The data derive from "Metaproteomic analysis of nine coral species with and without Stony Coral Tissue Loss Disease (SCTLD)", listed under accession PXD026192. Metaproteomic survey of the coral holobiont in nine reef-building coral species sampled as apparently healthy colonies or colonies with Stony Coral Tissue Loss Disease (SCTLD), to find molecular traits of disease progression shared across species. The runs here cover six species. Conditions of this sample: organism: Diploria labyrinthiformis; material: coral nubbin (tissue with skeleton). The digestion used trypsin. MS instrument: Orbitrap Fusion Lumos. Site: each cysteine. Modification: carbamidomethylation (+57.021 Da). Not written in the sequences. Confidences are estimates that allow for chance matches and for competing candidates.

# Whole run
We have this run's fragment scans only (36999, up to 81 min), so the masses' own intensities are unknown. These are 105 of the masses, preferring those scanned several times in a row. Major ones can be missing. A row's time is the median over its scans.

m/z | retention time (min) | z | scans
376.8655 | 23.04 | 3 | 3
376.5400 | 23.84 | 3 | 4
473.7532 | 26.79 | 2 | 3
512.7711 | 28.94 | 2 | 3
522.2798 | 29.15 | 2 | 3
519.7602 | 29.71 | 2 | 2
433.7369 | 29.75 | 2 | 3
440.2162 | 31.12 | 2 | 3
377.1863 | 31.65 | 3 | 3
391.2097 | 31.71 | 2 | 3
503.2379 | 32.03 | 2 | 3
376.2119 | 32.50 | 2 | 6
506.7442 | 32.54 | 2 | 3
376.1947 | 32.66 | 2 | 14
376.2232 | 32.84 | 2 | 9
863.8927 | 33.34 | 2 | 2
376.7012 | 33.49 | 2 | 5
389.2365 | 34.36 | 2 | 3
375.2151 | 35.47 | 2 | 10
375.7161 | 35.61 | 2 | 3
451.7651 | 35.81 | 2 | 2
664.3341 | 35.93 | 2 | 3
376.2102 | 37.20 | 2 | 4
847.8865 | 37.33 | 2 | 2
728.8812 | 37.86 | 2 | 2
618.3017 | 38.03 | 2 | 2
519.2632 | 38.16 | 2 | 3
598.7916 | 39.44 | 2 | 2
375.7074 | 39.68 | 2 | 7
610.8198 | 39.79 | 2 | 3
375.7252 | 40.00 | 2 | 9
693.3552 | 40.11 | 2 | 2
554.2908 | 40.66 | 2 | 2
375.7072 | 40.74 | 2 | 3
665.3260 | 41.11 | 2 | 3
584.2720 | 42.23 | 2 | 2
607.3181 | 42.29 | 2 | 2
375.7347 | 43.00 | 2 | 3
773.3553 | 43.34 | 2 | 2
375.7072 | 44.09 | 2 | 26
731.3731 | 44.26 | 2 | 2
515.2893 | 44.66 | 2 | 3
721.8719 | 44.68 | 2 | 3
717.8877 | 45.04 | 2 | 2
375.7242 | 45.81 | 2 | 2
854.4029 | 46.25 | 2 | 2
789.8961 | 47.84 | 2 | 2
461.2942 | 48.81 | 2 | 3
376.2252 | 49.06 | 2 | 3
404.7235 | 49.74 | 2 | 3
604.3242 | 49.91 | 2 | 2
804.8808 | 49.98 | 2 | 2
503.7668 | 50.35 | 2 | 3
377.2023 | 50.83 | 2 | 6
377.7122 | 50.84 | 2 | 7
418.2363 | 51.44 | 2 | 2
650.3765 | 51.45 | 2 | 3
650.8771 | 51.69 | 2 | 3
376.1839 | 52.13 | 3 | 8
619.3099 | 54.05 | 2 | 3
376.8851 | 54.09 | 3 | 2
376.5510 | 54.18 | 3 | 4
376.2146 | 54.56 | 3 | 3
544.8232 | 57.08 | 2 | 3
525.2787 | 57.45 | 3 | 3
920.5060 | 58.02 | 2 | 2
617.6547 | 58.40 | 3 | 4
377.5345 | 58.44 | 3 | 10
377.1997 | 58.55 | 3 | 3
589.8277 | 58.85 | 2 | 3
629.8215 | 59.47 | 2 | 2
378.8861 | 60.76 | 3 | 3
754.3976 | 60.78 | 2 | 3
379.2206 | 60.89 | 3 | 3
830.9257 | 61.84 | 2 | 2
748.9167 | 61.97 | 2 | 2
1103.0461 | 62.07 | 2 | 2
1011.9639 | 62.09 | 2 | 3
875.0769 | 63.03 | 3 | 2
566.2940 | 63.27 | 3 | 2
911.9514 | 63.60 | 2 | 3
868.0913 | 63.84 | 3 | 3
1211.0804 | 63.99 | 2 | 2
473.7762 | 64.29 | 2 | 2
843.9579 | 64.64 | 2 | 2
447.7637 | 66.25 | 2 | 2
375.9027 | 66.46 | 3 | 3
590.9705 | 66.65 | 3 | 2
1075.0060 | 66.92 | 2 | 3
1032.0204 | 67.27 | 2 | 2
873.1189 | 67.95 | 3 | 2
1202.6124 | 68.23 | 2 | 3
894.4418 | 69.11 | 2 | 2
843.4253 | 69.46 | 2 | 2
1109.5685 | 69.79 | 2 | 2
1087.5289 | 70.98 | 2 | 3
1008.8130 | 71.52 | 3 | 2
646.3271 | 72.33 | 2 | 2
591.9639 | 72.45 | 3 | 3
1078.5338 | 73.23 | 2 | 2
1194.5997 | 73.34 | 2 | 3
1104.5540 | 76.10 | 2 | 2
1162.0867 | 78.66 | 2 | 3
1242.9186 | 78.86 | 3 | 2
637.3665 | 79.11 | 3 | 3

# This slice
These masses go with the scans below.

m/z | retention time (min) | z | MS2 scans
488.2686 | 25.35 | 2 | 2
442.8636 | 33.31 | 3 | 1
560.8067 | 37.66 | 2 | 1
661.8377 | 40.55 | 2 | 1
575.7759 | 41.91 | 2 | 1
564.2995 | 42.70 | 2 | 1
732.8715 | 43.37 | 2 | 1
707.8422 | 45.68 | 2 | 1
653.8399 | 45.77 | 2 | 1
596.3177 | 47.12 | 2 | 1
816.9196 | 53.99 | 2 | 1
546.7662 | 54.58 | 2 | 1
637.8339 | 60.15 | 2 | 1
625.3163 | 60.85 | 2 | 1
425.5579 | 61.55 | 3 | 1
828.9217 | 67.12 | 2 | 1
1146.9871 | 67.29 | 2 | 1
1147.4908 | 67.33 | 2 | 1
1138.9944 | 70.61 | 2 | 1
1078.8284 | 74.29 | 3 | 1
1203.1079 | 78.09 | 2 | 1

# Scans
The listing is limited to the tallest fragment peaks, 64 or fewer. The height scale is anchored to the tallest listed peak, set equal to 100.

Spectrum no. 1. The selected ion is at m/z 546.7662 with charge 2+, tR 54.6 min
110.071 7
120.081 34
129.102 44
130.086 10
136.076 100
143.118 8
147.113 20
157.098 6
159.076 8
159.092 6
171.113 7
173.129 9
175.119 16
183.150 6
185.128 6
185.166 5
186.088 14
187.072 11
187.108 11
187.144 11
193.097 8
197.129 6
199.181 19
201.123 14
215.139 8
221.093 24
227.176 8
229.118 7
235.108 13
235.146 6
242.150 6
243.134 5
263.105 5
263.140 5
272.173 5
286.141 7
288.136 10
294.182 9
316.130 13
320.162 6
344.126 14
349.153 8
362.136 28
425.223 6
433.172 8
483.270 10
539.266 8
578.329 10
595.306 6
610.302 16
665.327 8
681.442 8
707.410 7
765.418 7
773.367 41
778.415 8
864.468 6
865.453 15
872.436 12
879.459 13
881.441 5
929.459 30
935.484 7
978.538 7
Candidate: YGVYANMFK
Match confidence: 99%
Assigned peaks: Imm-F 120.081; y1-H2O 129.102; y1-NH3 130.086; Imm-Y 136.076; y1 147.113; a2 193.097; b2 221.093; y2 294.182; b3 320.162; internal YAN 349.153; y3 425.223; y4 539.266; y5 610.302; y6 773.367; y7 872.436; y8 929.459

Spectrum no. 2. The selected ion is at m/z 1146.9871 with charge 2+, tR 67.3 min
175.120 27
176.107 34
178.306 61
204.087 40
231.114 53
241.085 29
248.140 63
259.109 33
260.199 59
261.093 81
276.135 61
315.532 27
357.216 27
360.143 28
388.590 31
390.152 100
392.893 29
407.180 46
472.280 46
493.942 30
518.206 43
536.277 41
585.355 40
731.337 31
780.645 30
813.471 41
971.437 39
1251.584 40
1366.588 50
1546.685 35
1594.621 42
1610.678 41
Candidate: QFMEFDEDN[+0.9840]SGDIDIM[+15.9949]ELK
Match confidence: 80%
Assigned peaks: a2 248.140; b2-NH3 259.109; y2 260.199; internal ME 261.093; b2 276.135; b3-NH3 390.152; b3 407.180; y4-CH4SO 472.280; b4-H2O 518.206; y4 536.277; y7-CH4SO 813.471; y11 1251.584; y14-CH4SO 1546.685; y14 1610.678

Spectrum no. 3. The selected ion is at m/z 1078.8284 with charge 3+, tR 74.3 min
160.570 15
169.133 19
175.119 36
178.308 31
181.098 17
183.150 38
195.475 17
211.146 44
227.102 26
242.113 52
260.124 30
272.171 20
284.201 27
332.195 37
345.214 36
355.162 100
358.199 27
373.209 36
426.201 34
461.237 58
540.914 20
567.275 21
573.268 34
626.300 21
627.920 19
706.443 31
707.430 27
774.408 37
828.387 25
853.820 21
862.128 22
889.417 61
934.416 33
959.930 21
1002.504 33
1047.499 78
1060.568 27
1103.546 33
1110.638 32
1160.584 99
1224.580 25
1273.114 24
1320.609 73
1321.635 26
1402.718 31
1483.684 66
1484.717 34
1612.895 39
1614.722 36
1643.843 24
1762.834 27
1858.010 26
Candidate: GLLAGEYDDIPEQAFMYCGTIDEAIENAK as its M+1 isotope
Match confidence: 70%
Other candidates: GLLAGEYDDIPEQ[+0.9840]AFMYCGTIDEAIENAK (20%)
A deamidated peptide is hard to tell from a heavier isotope of the unmodified one.
Assigned peaks, taking the likeliest candidate: b3 284.201; y3 332.195; internal PEQ 355.162; internal PEQA 426.201; y4 461.237; internal PEQAF 573.268; y7 774.408; y8 889.417; b9 934.416; y9 1002.504; b10 1047.499; y10 1103.546; y11 1160.584; y12 1320.609; y13 1483.684; y14 1614.722

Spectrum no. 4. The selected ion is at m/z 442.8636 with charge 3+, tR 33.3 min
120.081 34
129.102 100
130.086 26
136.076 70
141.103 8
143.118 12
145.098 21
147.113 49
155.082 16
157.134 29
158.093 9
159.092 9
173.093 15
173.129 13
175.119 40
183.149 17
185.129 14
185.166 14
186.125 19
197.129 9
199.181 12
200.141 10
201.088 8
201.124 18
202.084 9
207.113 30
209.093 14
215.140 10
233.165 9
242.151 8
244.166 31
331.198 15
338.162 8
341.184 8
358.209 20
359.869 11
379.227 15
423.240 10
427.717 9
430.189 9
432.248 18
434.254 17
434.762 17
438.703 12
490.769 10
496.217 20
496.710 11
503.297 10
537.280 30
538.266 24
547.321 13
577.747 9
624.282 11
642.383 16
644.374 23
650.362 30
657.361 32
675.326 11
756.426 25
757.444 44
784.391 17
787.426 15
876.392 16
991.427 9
Candidate: ATYDSNHDTFR
Match confidence: 99%
Assigned peaks: Imm-F 120.081; Imm-Y 136.076; a2 145.098; b2-H2O 155.082; y1-NH3 158.093; b2 173.093; y1 175.119; y5++ 338.162; y3 423.240; y7-NH3++ 430.189; y7++ 438.703; y8++ 496.217; y4 538.266; y9++ 577.747; y5 675.326; y7 876.392; y8 991.427

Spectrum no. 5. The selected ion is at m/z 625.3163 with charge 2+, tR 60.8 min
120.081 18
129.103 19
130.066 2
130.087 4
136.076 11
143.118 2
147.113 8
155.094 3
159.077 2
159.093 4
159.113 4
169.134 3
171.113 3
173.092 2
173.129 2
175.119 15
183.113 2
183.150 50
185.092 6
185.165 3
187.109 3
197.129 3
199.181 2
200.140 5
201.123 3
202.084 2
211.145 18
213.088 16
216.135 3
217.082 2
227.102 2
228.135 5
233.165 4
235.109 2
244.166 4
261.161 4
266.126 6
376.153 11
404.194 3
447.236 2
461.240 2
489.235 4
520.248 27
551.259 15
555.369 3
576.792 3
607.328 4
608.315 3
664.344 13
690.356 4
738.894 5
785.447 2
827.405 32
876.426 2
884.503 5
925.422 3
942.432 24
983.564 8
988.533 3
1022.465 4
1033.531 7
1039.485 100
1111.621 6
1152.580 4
Candidate: PLPDYLFNDR
Match confidence: 99%
Assigned peaks: Imm-F 120.081; Imm-Y 136.076; y1 175.119; a2 183.150; internal PD-CO 185.092; b2 211.145; internal PD 213.088; internal LF-CO 233.165; internal LF 261.161; internal PDY 376.153; y3 404.194; internal LPDY 489.235; y8++ 520.248; y4 551.259; y9++ 576.792; y5 664.344; y6 827.405; y7-NH3 925.422; y7 942.432; y8-NH3 1022.465; y8 1039.485; y9 1152.580

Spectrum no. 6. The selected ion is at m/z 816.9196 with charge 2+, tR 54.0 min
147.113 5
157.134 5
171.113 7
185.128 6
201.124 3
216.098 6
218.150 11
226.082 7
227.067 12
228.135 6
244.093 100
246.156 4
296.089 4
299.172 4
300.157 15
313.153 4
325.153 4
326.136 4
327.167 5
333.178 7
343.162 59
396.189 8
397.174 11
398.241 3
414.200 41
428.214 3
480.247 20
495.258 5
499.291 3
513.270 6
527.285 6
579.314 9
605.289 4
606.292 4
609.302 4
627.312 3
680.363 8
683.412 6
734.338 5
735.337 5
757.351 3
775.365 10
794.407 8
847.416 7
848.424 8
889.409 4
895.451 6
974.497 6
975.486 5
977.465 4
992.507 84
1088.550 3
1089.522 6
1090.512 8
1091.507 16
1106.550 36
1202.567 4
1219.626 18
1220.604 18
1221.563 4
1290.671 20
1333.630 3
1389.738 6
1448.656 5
Candidate: N[+0.9840]QVALNPTNTVFDAK
Match confidence: 55%
Other candidates: NQ[+0.9840]VALNPTNTVFDAK (45%)
Too few site-determining ions to place the modification firmly.
Assigned peaks, taking the likeliest candidate: y1 147.113; internal AL-CO 157.134; internal VA 171.113; internal AL 185.128; y2-NH3 201.124; a2 216.098; y2 218.150; b2-H2O 226.082; b2-NH3 227.067; internal QV 228.135; b2 244.093; internal QVA 299.172; internal NPT 313.153; b3-H2O 325.153; b3-NH3 326.136; y3 333.178; b3 343.162; b4-H2O 396.189; b4-NH3 397.174; internal VALN 398.241; b4 414.200; y4 480.247; a5 499.291; internal PTNTV 513.270; b5 527.285; y5 579.314; y6 680.363; y7 794.407; y8 895.451; y9-H2O 974.497; y9-NH3 975.486; y9 992.507; y10-NH3 1089.522; y10 1106.550; y11 1219.626; y12 1290.671; y13 1389.738

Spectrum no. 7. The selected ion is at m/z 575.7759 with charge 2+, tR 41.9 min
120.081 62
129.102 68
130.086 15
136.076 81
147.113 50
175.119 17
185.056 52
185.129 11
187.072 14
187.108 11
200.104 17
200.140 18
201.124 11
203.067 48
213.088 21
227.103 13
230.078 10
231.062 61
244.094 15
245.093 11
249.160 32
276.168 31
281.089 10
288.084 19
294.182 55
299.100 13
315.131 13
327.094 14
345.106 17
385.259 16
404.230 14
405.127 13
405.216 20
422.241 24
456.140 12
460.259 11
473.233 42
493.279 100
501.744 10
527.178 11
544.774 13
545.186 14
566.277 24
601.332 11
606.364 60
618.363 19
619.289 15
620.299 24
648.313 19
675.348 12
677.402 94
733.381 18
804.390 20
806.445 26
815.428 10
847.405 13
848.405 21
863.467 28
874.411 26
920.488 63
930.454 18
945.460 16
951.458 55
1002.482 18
Candidate: DDGGEAIAQFK
Match confidence: 99%
Assigned peaks: Imm-F 120.081; y1-H2O 129.102; y1-NH3 130.086; y1 147.113; internal AI 185.129; internal GE 187.072; internal AQ 200.104; a2 203.067; internal DGG 230.078; b2 231.062; internal GGE 244.094; b3 288.084; y2 294.182; internal GGEA 315.131; b4-H2O 327.094; b4 345.106; y3-H2O 404.230; y3-NH3 405.216; y3 422.241; b5-H2O 456.140; internal IAQF 460.259; y4 493.279; b6-H2O 527.178; b6 545.186; y5 606.364; y6 677.402; y7 806.445; y8 863.467; y9 920.488

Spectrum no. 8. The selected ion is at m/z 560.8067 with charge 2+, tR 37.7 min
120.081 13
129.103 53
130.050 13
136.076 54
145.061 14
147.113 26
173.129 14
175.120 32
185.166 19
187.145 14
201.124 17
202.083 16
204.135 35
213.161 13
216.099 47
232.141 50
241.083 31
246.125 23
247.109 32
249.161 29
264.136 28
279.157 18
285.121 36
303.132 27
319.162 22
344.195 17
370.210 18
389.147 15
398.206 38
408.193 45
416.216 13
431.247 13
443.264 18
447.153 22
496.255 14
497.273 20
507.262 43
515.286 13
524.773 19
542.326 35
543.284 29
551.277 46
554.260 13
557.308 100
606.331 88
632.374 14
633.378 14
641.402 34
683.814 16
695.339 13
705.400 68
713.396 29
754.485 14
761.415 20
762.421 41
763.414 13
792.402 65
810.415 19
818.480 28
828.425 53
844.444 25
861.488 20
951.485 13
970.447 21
Candidate: SGGTLVVVGM[+15.9949]GK
Match confidence: 99%
Assigned peaks: y1-H2O 129.103; b2 145.061; y1 147.113; b3 202.083; y2 204.135; internal GGT 216.099; b4-H2O 285.121; b4 303.132; y4-CH4SO 344.195; b5-H2O 398.206; y4 408.193; b5 416.216; y5-CH4SO 443.264; b6-H2O 497.273; y5 507.262; b6 515.286; y6 606.331; y7-CH4SO 641.402; y7 705.400; y8-CH4SO 754.485; y8 818.480

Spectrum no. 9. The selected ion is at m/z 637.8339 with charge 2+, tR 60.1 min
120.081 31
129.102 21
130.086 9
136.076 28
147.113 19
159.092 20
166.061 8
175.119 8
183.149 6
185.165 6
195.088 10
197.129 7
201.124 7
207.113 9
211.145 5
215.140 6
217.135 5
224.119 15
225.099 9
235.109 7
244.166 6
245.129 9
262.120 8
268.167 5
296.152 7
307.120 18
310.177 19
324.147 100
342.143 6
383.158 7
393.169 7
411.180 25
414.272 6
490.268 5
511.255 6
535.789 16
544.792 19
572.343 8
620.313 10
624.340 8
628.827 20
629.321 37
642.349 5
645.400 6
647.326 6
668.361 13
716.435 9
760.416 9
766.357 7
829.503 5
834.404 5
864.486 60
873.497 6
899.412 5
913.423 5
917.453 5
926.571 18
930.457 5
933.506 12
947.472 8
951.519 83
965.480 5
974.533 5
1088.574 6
Candidate: WHSPVSGTIYK
Match confidence: 99%
Assigned peaks: y1-H2O 129.102; y1-NH3 130.086; Imm-Y 136.076; y1 147.113; Imm-W 159.092; internal PV 197.129; internal TI 215.140; internal HS 225.099; a2 296.152; y2 310.177; b2 324.147; b3-H2O 393.169; b3 411.180; y10-H2O++ 535.789; y10++ 544.792; p-H2O++ 628.827; p-NH3++ 629.321; y6 668.361; y8 864.486; y9-H2O 933.506; b9-H2O 947.472; y9 951.519; b9 965.480; y10 1088.574

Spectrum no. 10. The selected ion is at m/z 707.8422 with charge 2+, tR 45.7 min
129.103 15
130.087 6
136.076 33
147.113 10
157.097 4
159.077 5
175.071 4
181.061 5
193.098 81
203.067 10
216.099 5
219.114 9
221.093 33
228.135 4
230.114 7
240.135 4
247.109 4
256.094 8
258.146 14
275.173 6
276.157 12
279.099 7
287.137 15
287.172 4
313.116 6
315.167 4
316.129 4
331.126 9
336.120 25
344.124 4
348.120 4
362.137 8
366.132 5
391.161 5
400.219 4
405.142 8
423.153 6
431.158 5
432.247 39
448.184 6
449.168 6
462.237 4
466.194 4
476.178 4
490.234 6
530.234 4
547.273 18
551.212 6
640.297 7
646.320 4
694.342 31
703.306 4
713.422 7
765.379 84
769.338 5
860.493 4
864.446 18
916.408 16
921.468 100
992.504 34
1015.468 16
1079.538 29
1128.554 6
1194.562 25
Candidate: TGQIVFESYDQK
Match confidence: 90%
Assigned peaks: y1-H2O 129.103; y1-NH3 130.087; Imm-Y 136.076; y1 147.113; b2 159.077; y2-NH3 258.146; y2 275.173; b3 287.137; b4 400.219; y5 640.297; y6 769.338; y7 916.408; y8 1015.468; y9 1128.554

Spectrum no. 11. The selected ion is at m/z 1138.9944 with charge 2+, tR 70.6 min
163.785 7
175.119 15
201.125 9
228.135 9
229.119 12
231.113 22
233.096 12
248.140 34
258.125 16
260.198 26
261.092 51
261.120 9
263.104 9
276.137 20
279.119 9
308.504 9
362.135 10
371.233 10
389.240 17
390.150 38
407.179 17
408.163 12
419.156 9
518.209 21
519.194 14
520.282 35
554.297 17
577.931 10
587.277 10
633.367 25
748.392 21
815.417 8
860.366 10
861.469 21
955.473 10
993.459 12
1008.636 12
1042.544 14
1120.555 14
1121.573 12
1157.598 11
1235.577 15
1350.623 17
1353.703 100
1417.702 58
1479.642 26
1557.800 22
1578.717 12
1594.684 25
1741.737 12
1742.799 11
Candidate: QFMEFDEDN[+0.9840]SGDIDIMELK
Match confidence: 99%
Assigned peaks: internal DI-CO 201.125; internal DI 229.119; internal ME-CO 233.096; a2 248.140; b2-H2O 258.125; y2 260.198; internal ME 261.092; internal FD 263.104; b2 276.137; internal FM 279.119; y3-H2O 371.233; y3 389.240; b3-NH3 390.150; b3 407.179; b4-H2O 518.209; b4-NH3 519.194; y4 520.282; y5 633.367; y6 748.392; y7 861.469; y10 1120.555; y11 1235.577; y12 1350.623; y13 1479.642; y14 1594.684; y15 1741.737

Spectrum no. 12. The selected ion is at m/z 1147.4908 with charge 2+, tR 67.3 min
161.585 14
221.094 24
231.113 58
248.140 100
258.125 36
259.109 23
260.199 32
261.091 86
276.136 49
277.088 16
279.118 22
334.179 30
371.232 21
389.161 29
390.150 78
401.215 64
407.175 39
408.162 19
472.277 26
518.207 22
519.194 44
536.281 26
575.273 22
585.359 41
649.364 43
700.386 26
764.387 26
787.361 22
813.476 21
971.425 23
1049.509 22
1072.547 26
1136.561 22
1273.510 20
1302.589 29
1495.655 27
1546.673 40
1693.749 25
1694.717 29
Candidate: QFMEFDEDN[+0.9840]SGDIDIM[+15.9949]ELK as its M+1 isotope
Match confidence: 85%
Other candidates: QFMEFDEDNSGDIDIM[+15.9949]ELK as its M+2 isotope (5%)
A deamidated peptide is hard to tell from a heavier isotope of the unmodified one.
Assigned peaks, taking the likeliest candidate: a2 248.140; b2-H2O 258.125; b2-NH3 259.109; y2 260.199; internal ME 261.091; b2 276.136; internal M[+15.9949]E 277.088; internal FM 279.118; y3-H2O 371.232; b3-H2O 389.161; b3-NH3 390.150; b3 407.175; internal FME 408.162; y4-CH4SO 472.277; b4-H2O 518.207; b4-NH3 519.194; y4 536.281; y5 649.364; y6 764.387; y7-CH4SO 813.476; y9 1049.509; y10 1136.561; y13 1495.655; y15-CH4SO 1693.749

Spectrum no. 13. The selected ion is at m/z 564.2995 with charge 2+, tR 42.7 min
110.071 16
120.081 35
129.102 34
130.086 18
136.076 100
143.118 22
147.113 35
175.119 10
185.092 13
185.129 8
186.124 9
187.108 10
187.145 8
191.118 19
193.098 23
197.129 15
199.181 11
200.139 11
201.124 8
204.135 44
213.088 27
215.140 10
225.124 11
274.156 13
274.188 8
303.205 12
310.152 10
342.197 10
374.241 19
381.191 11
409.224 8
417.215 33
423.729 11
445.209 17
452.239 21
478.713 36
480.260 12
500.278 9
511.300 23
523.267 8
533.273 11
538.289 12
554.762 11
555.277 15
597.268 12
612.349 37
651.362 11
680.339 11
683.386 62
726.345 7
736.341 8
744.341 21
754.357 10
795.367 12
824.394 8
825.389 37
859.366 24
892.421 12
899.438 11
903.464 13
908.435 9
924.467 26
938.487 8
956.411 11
Candidate: [-17.0265]-QLGYATHAVGK
Match confidence: 99%
Assigned peaks: Imm-H 110.071; y1-H2O 129.102; y1-NH3 130.086; Imm-Y 136.076; y1 147.113; y2-H2O 186.124; y2-NH3 187.108; a2 197.129; y2 204.135; b2 225.124; y3 303.205; internal ATH 310.152; y7++ 342.197; y4 374.241; internal ATHA 381.191; internal THAV 409.224; a4 417.215; y8++ 423.729; b4 445.209; y9++ 452.239; y5 511.300; y6 612.349; y7 683.386; b7-H2O 736.341; b7 754.357; b8 825.389; y9 903.464; b9 924.467

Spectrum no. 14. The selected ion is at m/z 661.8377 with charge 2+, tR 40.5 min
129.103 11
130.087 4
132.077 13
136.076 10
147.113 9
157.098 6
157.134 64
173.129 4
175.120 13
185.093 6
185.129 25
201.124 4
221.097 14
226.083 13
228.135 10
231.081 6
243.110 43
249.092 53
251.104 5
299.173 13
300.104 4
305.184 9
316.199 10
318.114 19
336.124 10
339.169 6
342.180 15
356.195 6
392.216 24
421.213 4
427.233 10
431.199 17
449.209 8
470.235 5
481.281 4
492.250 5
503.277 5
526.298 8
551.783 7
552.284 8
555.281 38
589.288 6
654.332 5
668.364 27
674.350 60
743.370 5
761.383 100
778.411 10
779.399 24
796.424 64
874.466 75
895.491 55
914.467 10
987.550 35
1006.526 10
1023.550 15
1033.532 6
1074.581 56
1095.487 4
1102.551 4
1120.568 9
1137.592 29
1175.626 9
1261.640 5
Candidate: M[+15.9949]TSLLSPTATER
Match confidence: 99%
Assigned peaks: internal SL-CO 173.129; y1 175.120; b2-CH4SO 185.093; internal SL 201.124; a2 221.097; b2-H2O 231.081; b2 249.092; b3-H2O 318.114; b3 336.124; a4 421.213; b4-H2O 431.199; b4 449.209; y6 674.350; y7-H2O 743.370; y7 761.383; y8 874.466; y9 987.550; y10 1074.581; y11 1175.626

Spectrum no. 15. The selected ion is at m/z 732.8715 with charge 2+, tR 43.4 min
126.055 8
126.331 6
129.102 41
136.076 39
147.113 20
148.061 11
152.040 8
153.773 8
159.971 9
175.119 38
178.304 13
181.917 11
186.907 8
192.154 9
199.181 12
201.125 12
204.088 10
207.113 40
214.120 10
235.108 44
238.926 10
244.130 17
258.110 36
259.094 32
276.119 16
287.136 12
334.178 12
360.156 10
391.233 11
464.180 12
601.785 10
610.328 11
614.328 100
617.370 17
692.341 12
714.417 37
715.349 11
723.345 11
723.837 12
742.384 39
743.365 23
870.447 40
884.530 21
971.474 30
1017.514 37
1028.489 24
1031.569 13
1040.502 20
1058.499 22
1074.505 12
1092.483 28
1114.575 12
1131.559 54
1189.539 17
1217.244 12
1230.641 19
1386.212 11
Candidate: AYVNFQQPAAAER
Match confidence: 99%
Assigned peaks: Imm-Y 136.076; y1 175.119; a2 207.113; internal VN 214.120; b2 235.108; y2-NH3 287.136; b3 334.178; y6 614.328; b6 723.345; y7 742.384; y8 870.447; y9 1017.514; y10 1131.559

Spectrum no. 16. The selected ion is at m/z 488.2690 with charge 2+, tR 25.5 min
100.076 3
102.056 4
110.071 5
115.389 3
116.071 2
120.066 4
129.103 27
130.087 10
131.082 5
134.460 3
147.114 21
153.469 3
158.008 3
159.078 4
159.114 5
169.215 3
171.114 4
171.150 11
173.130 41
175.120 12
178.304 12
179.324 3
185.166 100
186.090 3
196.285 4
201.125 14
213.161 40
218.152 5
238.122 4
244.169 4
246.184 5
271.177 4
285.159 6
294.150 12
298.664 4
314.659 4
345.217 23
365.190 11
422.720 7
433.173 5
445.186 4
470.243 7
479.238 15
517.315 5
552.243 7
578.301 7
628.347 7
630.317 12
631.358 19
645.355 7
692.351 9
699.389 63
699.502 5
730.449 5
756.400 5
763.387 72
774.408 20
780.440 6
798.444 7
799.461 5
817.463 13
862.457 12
Candidate: IVANVNAM[+15.9949]K
Match confidence: 99%
Assigned peaks: y1-H2O 129.103; y1-NH3 130.087; y1 147.114; internal VA 171.114; a2 185.166; internal AN 186.090; b2 213.161; internal VAN 285.159; y2 294.150; y3 365.190; y4 479.238; y5 578.301; y6-CH4SO 628.347; y6 692.351; y7-CH4SO 699.389; y7 763.387; y8 862.457

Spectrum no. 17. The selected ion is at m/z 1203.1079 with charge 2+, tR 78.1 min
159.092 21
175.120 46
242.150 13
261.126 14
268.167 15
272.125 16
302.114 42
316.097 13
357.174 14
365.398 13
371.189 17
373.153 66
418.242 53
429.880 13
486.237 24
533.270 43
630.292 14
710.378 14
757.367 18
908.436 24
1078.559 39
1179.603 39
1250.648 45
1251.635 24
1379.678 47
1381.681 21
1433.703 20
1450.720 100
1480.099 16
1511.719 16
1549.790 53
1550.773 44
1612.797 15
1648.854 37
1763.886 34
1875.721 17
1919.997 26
Candidate: WDAIGVDVVAEATGLFLDDATAR
Match confidence: 99%
Assigned peaks: Imm-W 159.092; y1 175.120; internal AIG 242.150; internal GVD 272.125; b2 302.114; b3 373.153; y4 418.242; b4 486.237; y5 533.270; y6-H2O 630.292; y10 1078.559; y11 1179.603; y12 1250.648; y13 1379.678; y14-NH3 1433.703; y14 1450.720; y15 1549.790; y16 1648.854; y17 1763.886; y19 1919.997

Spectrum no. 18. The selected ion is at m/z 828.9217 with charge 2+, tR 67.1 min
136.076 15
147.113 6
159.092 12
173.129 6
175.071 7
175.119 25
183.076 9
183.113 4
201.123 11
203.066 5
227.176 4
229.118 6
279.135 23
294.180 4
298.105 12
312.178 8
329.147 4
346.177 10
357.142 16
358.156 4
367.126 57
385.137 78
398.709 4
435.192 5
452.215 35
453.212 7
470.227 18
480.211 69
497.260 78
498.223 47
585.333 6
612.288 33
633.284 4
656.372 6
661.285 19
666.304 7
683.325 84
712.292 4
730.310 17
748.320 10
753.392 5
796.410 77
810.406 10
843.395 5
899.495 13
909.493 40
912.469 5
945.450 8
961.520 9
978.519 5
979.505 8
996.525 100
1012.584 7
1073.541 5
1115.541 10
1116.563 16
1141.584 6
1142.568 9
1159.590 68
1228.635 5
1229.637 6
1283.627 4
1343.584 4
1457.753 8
Candidate: QANSLFSLIADGQHR
Match confidence: 90%
Assigned peaks: internal SL-CO 173.129; y1 175.119; b2-NH3 183.076; internal SL-H2O 183.113; internal SL 201.123; internal LI 227.176; y2 312.178; y7++ 398.709; y4 497.260; y5 612.288; y6-NH3 666.304; y6 683.325; y7 796.410; y8 909.493; y9-H2O 978.519; y9-NH3 979.505; y9 996.525; y13 1457.753

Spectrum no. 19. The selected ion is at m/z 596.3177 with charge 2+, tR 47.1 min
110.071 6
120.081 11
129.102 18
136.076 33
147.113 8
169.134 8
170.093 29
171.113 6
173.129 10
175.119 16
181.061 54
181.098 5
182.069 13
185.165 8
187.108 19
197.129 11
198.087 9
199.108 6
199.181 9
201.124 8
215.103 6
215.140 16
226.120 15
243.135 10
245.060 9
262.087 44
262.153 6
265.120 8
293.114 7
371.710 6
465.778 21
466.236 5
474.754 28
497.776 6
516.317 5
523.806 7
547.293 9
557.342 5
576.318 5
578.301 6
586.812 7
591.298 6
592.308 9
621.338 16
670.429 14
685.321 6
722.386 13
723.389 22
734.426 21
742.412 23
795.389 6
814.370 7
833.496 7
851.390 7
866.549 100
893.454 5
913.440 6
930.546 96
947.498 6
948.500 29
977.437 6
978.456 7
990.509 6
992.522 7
Candidate: NM[+15.9949]PVIM[+15.9949]LVSR
Match confidence: 90%
Assigned peaks: y1 175.119; b2-CH4SO 198.087; b2-NH3 245.060; b2 262.087; y2 262.153; y8++ 465.778; y5-CH4SO 557.342; y5 621.338; y6-CH4SO 670.429; y6 734.426; y7 833.496; y8-CH4SO 866.549; y8 930.546

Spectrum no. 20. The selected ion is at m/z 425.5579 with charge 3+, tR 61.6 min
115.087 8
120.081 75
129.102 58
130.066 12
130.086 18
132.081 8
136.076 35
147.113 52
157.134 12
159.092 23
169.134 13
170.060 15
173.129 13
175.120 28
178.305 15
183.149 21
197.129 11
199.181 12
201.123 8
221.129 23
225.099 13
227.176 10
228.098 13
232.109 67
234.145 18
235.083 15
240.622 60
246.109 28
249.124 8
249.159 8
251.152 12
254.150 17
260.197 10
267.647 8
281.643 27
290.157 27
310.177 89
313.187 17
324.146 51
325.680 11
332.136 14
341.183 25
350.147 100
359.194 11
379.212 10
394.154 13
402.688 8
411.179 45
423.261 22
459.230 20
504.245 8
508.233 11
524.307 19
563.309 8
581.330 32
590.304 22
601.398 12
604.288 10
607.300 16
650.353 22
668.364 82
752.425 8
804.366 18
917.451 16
The same neutral mass as scan 9, at another charge. Shared peaks include scan 9's b2, b3, y1, y2 and y6.
Candidate: WHSPVSGTIYK
Match confidence: 99%
Assigned peaks: y1-H2O 129.102; y1-NH3 130.086; Imm-Y 136.076; y1 147.113; Imm-W 159.092; internal SGT-H2O 228.098; internal SGT 246.109; y2 310.177; b2 324.146; y6-H2O++ 325.680; internal PVSG 341.183; internal SGTI 359.194; b3 411.179; y3 423.261; b4 508.233; y4 524.307; y5 581.330; b5 607.300; y6-H2O 650.353; y6 668.364

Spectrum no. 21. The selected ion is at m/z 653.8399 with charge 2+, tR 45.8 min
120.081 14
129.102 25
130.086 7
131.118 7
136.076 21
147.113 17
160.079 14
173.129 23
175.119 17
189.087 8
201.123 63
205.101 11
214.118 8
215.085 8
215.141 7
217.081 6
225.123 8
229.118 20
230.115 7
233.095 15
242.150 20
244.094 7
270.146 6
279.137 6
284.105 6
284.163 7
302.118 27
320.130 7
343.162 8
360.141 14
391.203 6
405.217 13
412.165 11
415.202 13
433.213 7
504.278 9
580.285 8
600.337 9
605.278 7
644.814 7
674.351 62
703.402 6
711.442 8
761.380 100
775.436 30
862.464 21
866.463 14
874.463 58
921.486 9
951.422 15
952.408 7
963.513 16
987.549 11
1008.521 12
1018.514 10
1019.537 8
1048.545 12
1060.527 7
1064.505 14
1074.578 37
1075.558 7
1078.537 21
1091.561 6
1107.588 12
Compared with scan 14, this peptide measures about 16.00 Da lighter. Shared peaks include scan 14's y1, y6, y7, y8, y9 and y10. Moved by the same mass: scan 14's b2 to 233.095, b3 to 320.130, b4 to 433.213.
Candidate: MTSLLSPTATER
Match confidence: 99%
Assigned peaks: y1 175.119; a2 205.101; b2-H2O 215.085; b2 233.095; internal PTA 270.146; b3-H2O 302.118; b3 320.130; y3 405.217; b4-H2O 415.202; b4 433.213; y6 674.351; y7 761.380; y8 874.463; y9 987.549; y10 1074.578

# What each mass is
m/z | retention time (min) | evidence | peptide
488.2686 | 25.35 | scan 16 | IVANVNAM[+15.9949]K
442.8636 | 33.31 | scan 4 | ATYDSNHDTFR
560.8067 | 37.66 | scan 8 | SGGTLVVVGM[+15.9949]GK
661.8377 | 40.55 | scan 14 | M[+15.9949]TSLLSPTATER
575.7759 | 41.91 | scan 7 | DDGGEAIAQFK
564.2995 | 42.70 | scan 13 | [-17.0265]-QLGYATHAVGK
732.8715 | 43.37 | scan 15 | AYVNFQQPAAAER
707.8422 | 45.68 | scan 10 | TGQIVFESYDQK
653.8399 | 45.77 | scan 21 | MTSLLSPTATER
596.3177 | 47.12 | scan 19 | NM[+15.9949]PVIM[+15.9949]LVSR
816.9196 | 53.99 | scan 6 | N[+0.9840]QVALNPTNTVFDAK (site uncertain)
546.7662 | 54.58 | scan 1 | YGVYANMFK
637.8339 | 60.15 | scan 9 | WHSPVSGTIYK
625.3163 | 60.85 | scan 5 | PLPDYLFNDR
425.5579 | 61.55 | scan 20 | WHSPVSGTIYK
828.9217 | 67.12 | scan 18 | QANSLFSLIADGQHR
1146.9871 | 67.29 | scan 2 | QFMEFDEDN[+0.9840]SGDIDIM[+15.9949]ELK (uncertain)
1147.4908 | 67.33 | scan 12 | QFMEFDEDN[+0.9840]SGDIDIM[+15.9949]ELK as its M+1 isotope
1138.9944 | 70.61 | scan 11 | QFMEFDEDN[+0.9840]SGDIDIMELK
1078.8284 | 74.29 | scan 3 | GLLAGEYDDIPEQAFMYCGTIDEAIENAK as its M+1 isotope (uncertain)
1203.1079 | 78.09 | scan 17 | WDAIGVDVVAEATGLFLDDATAR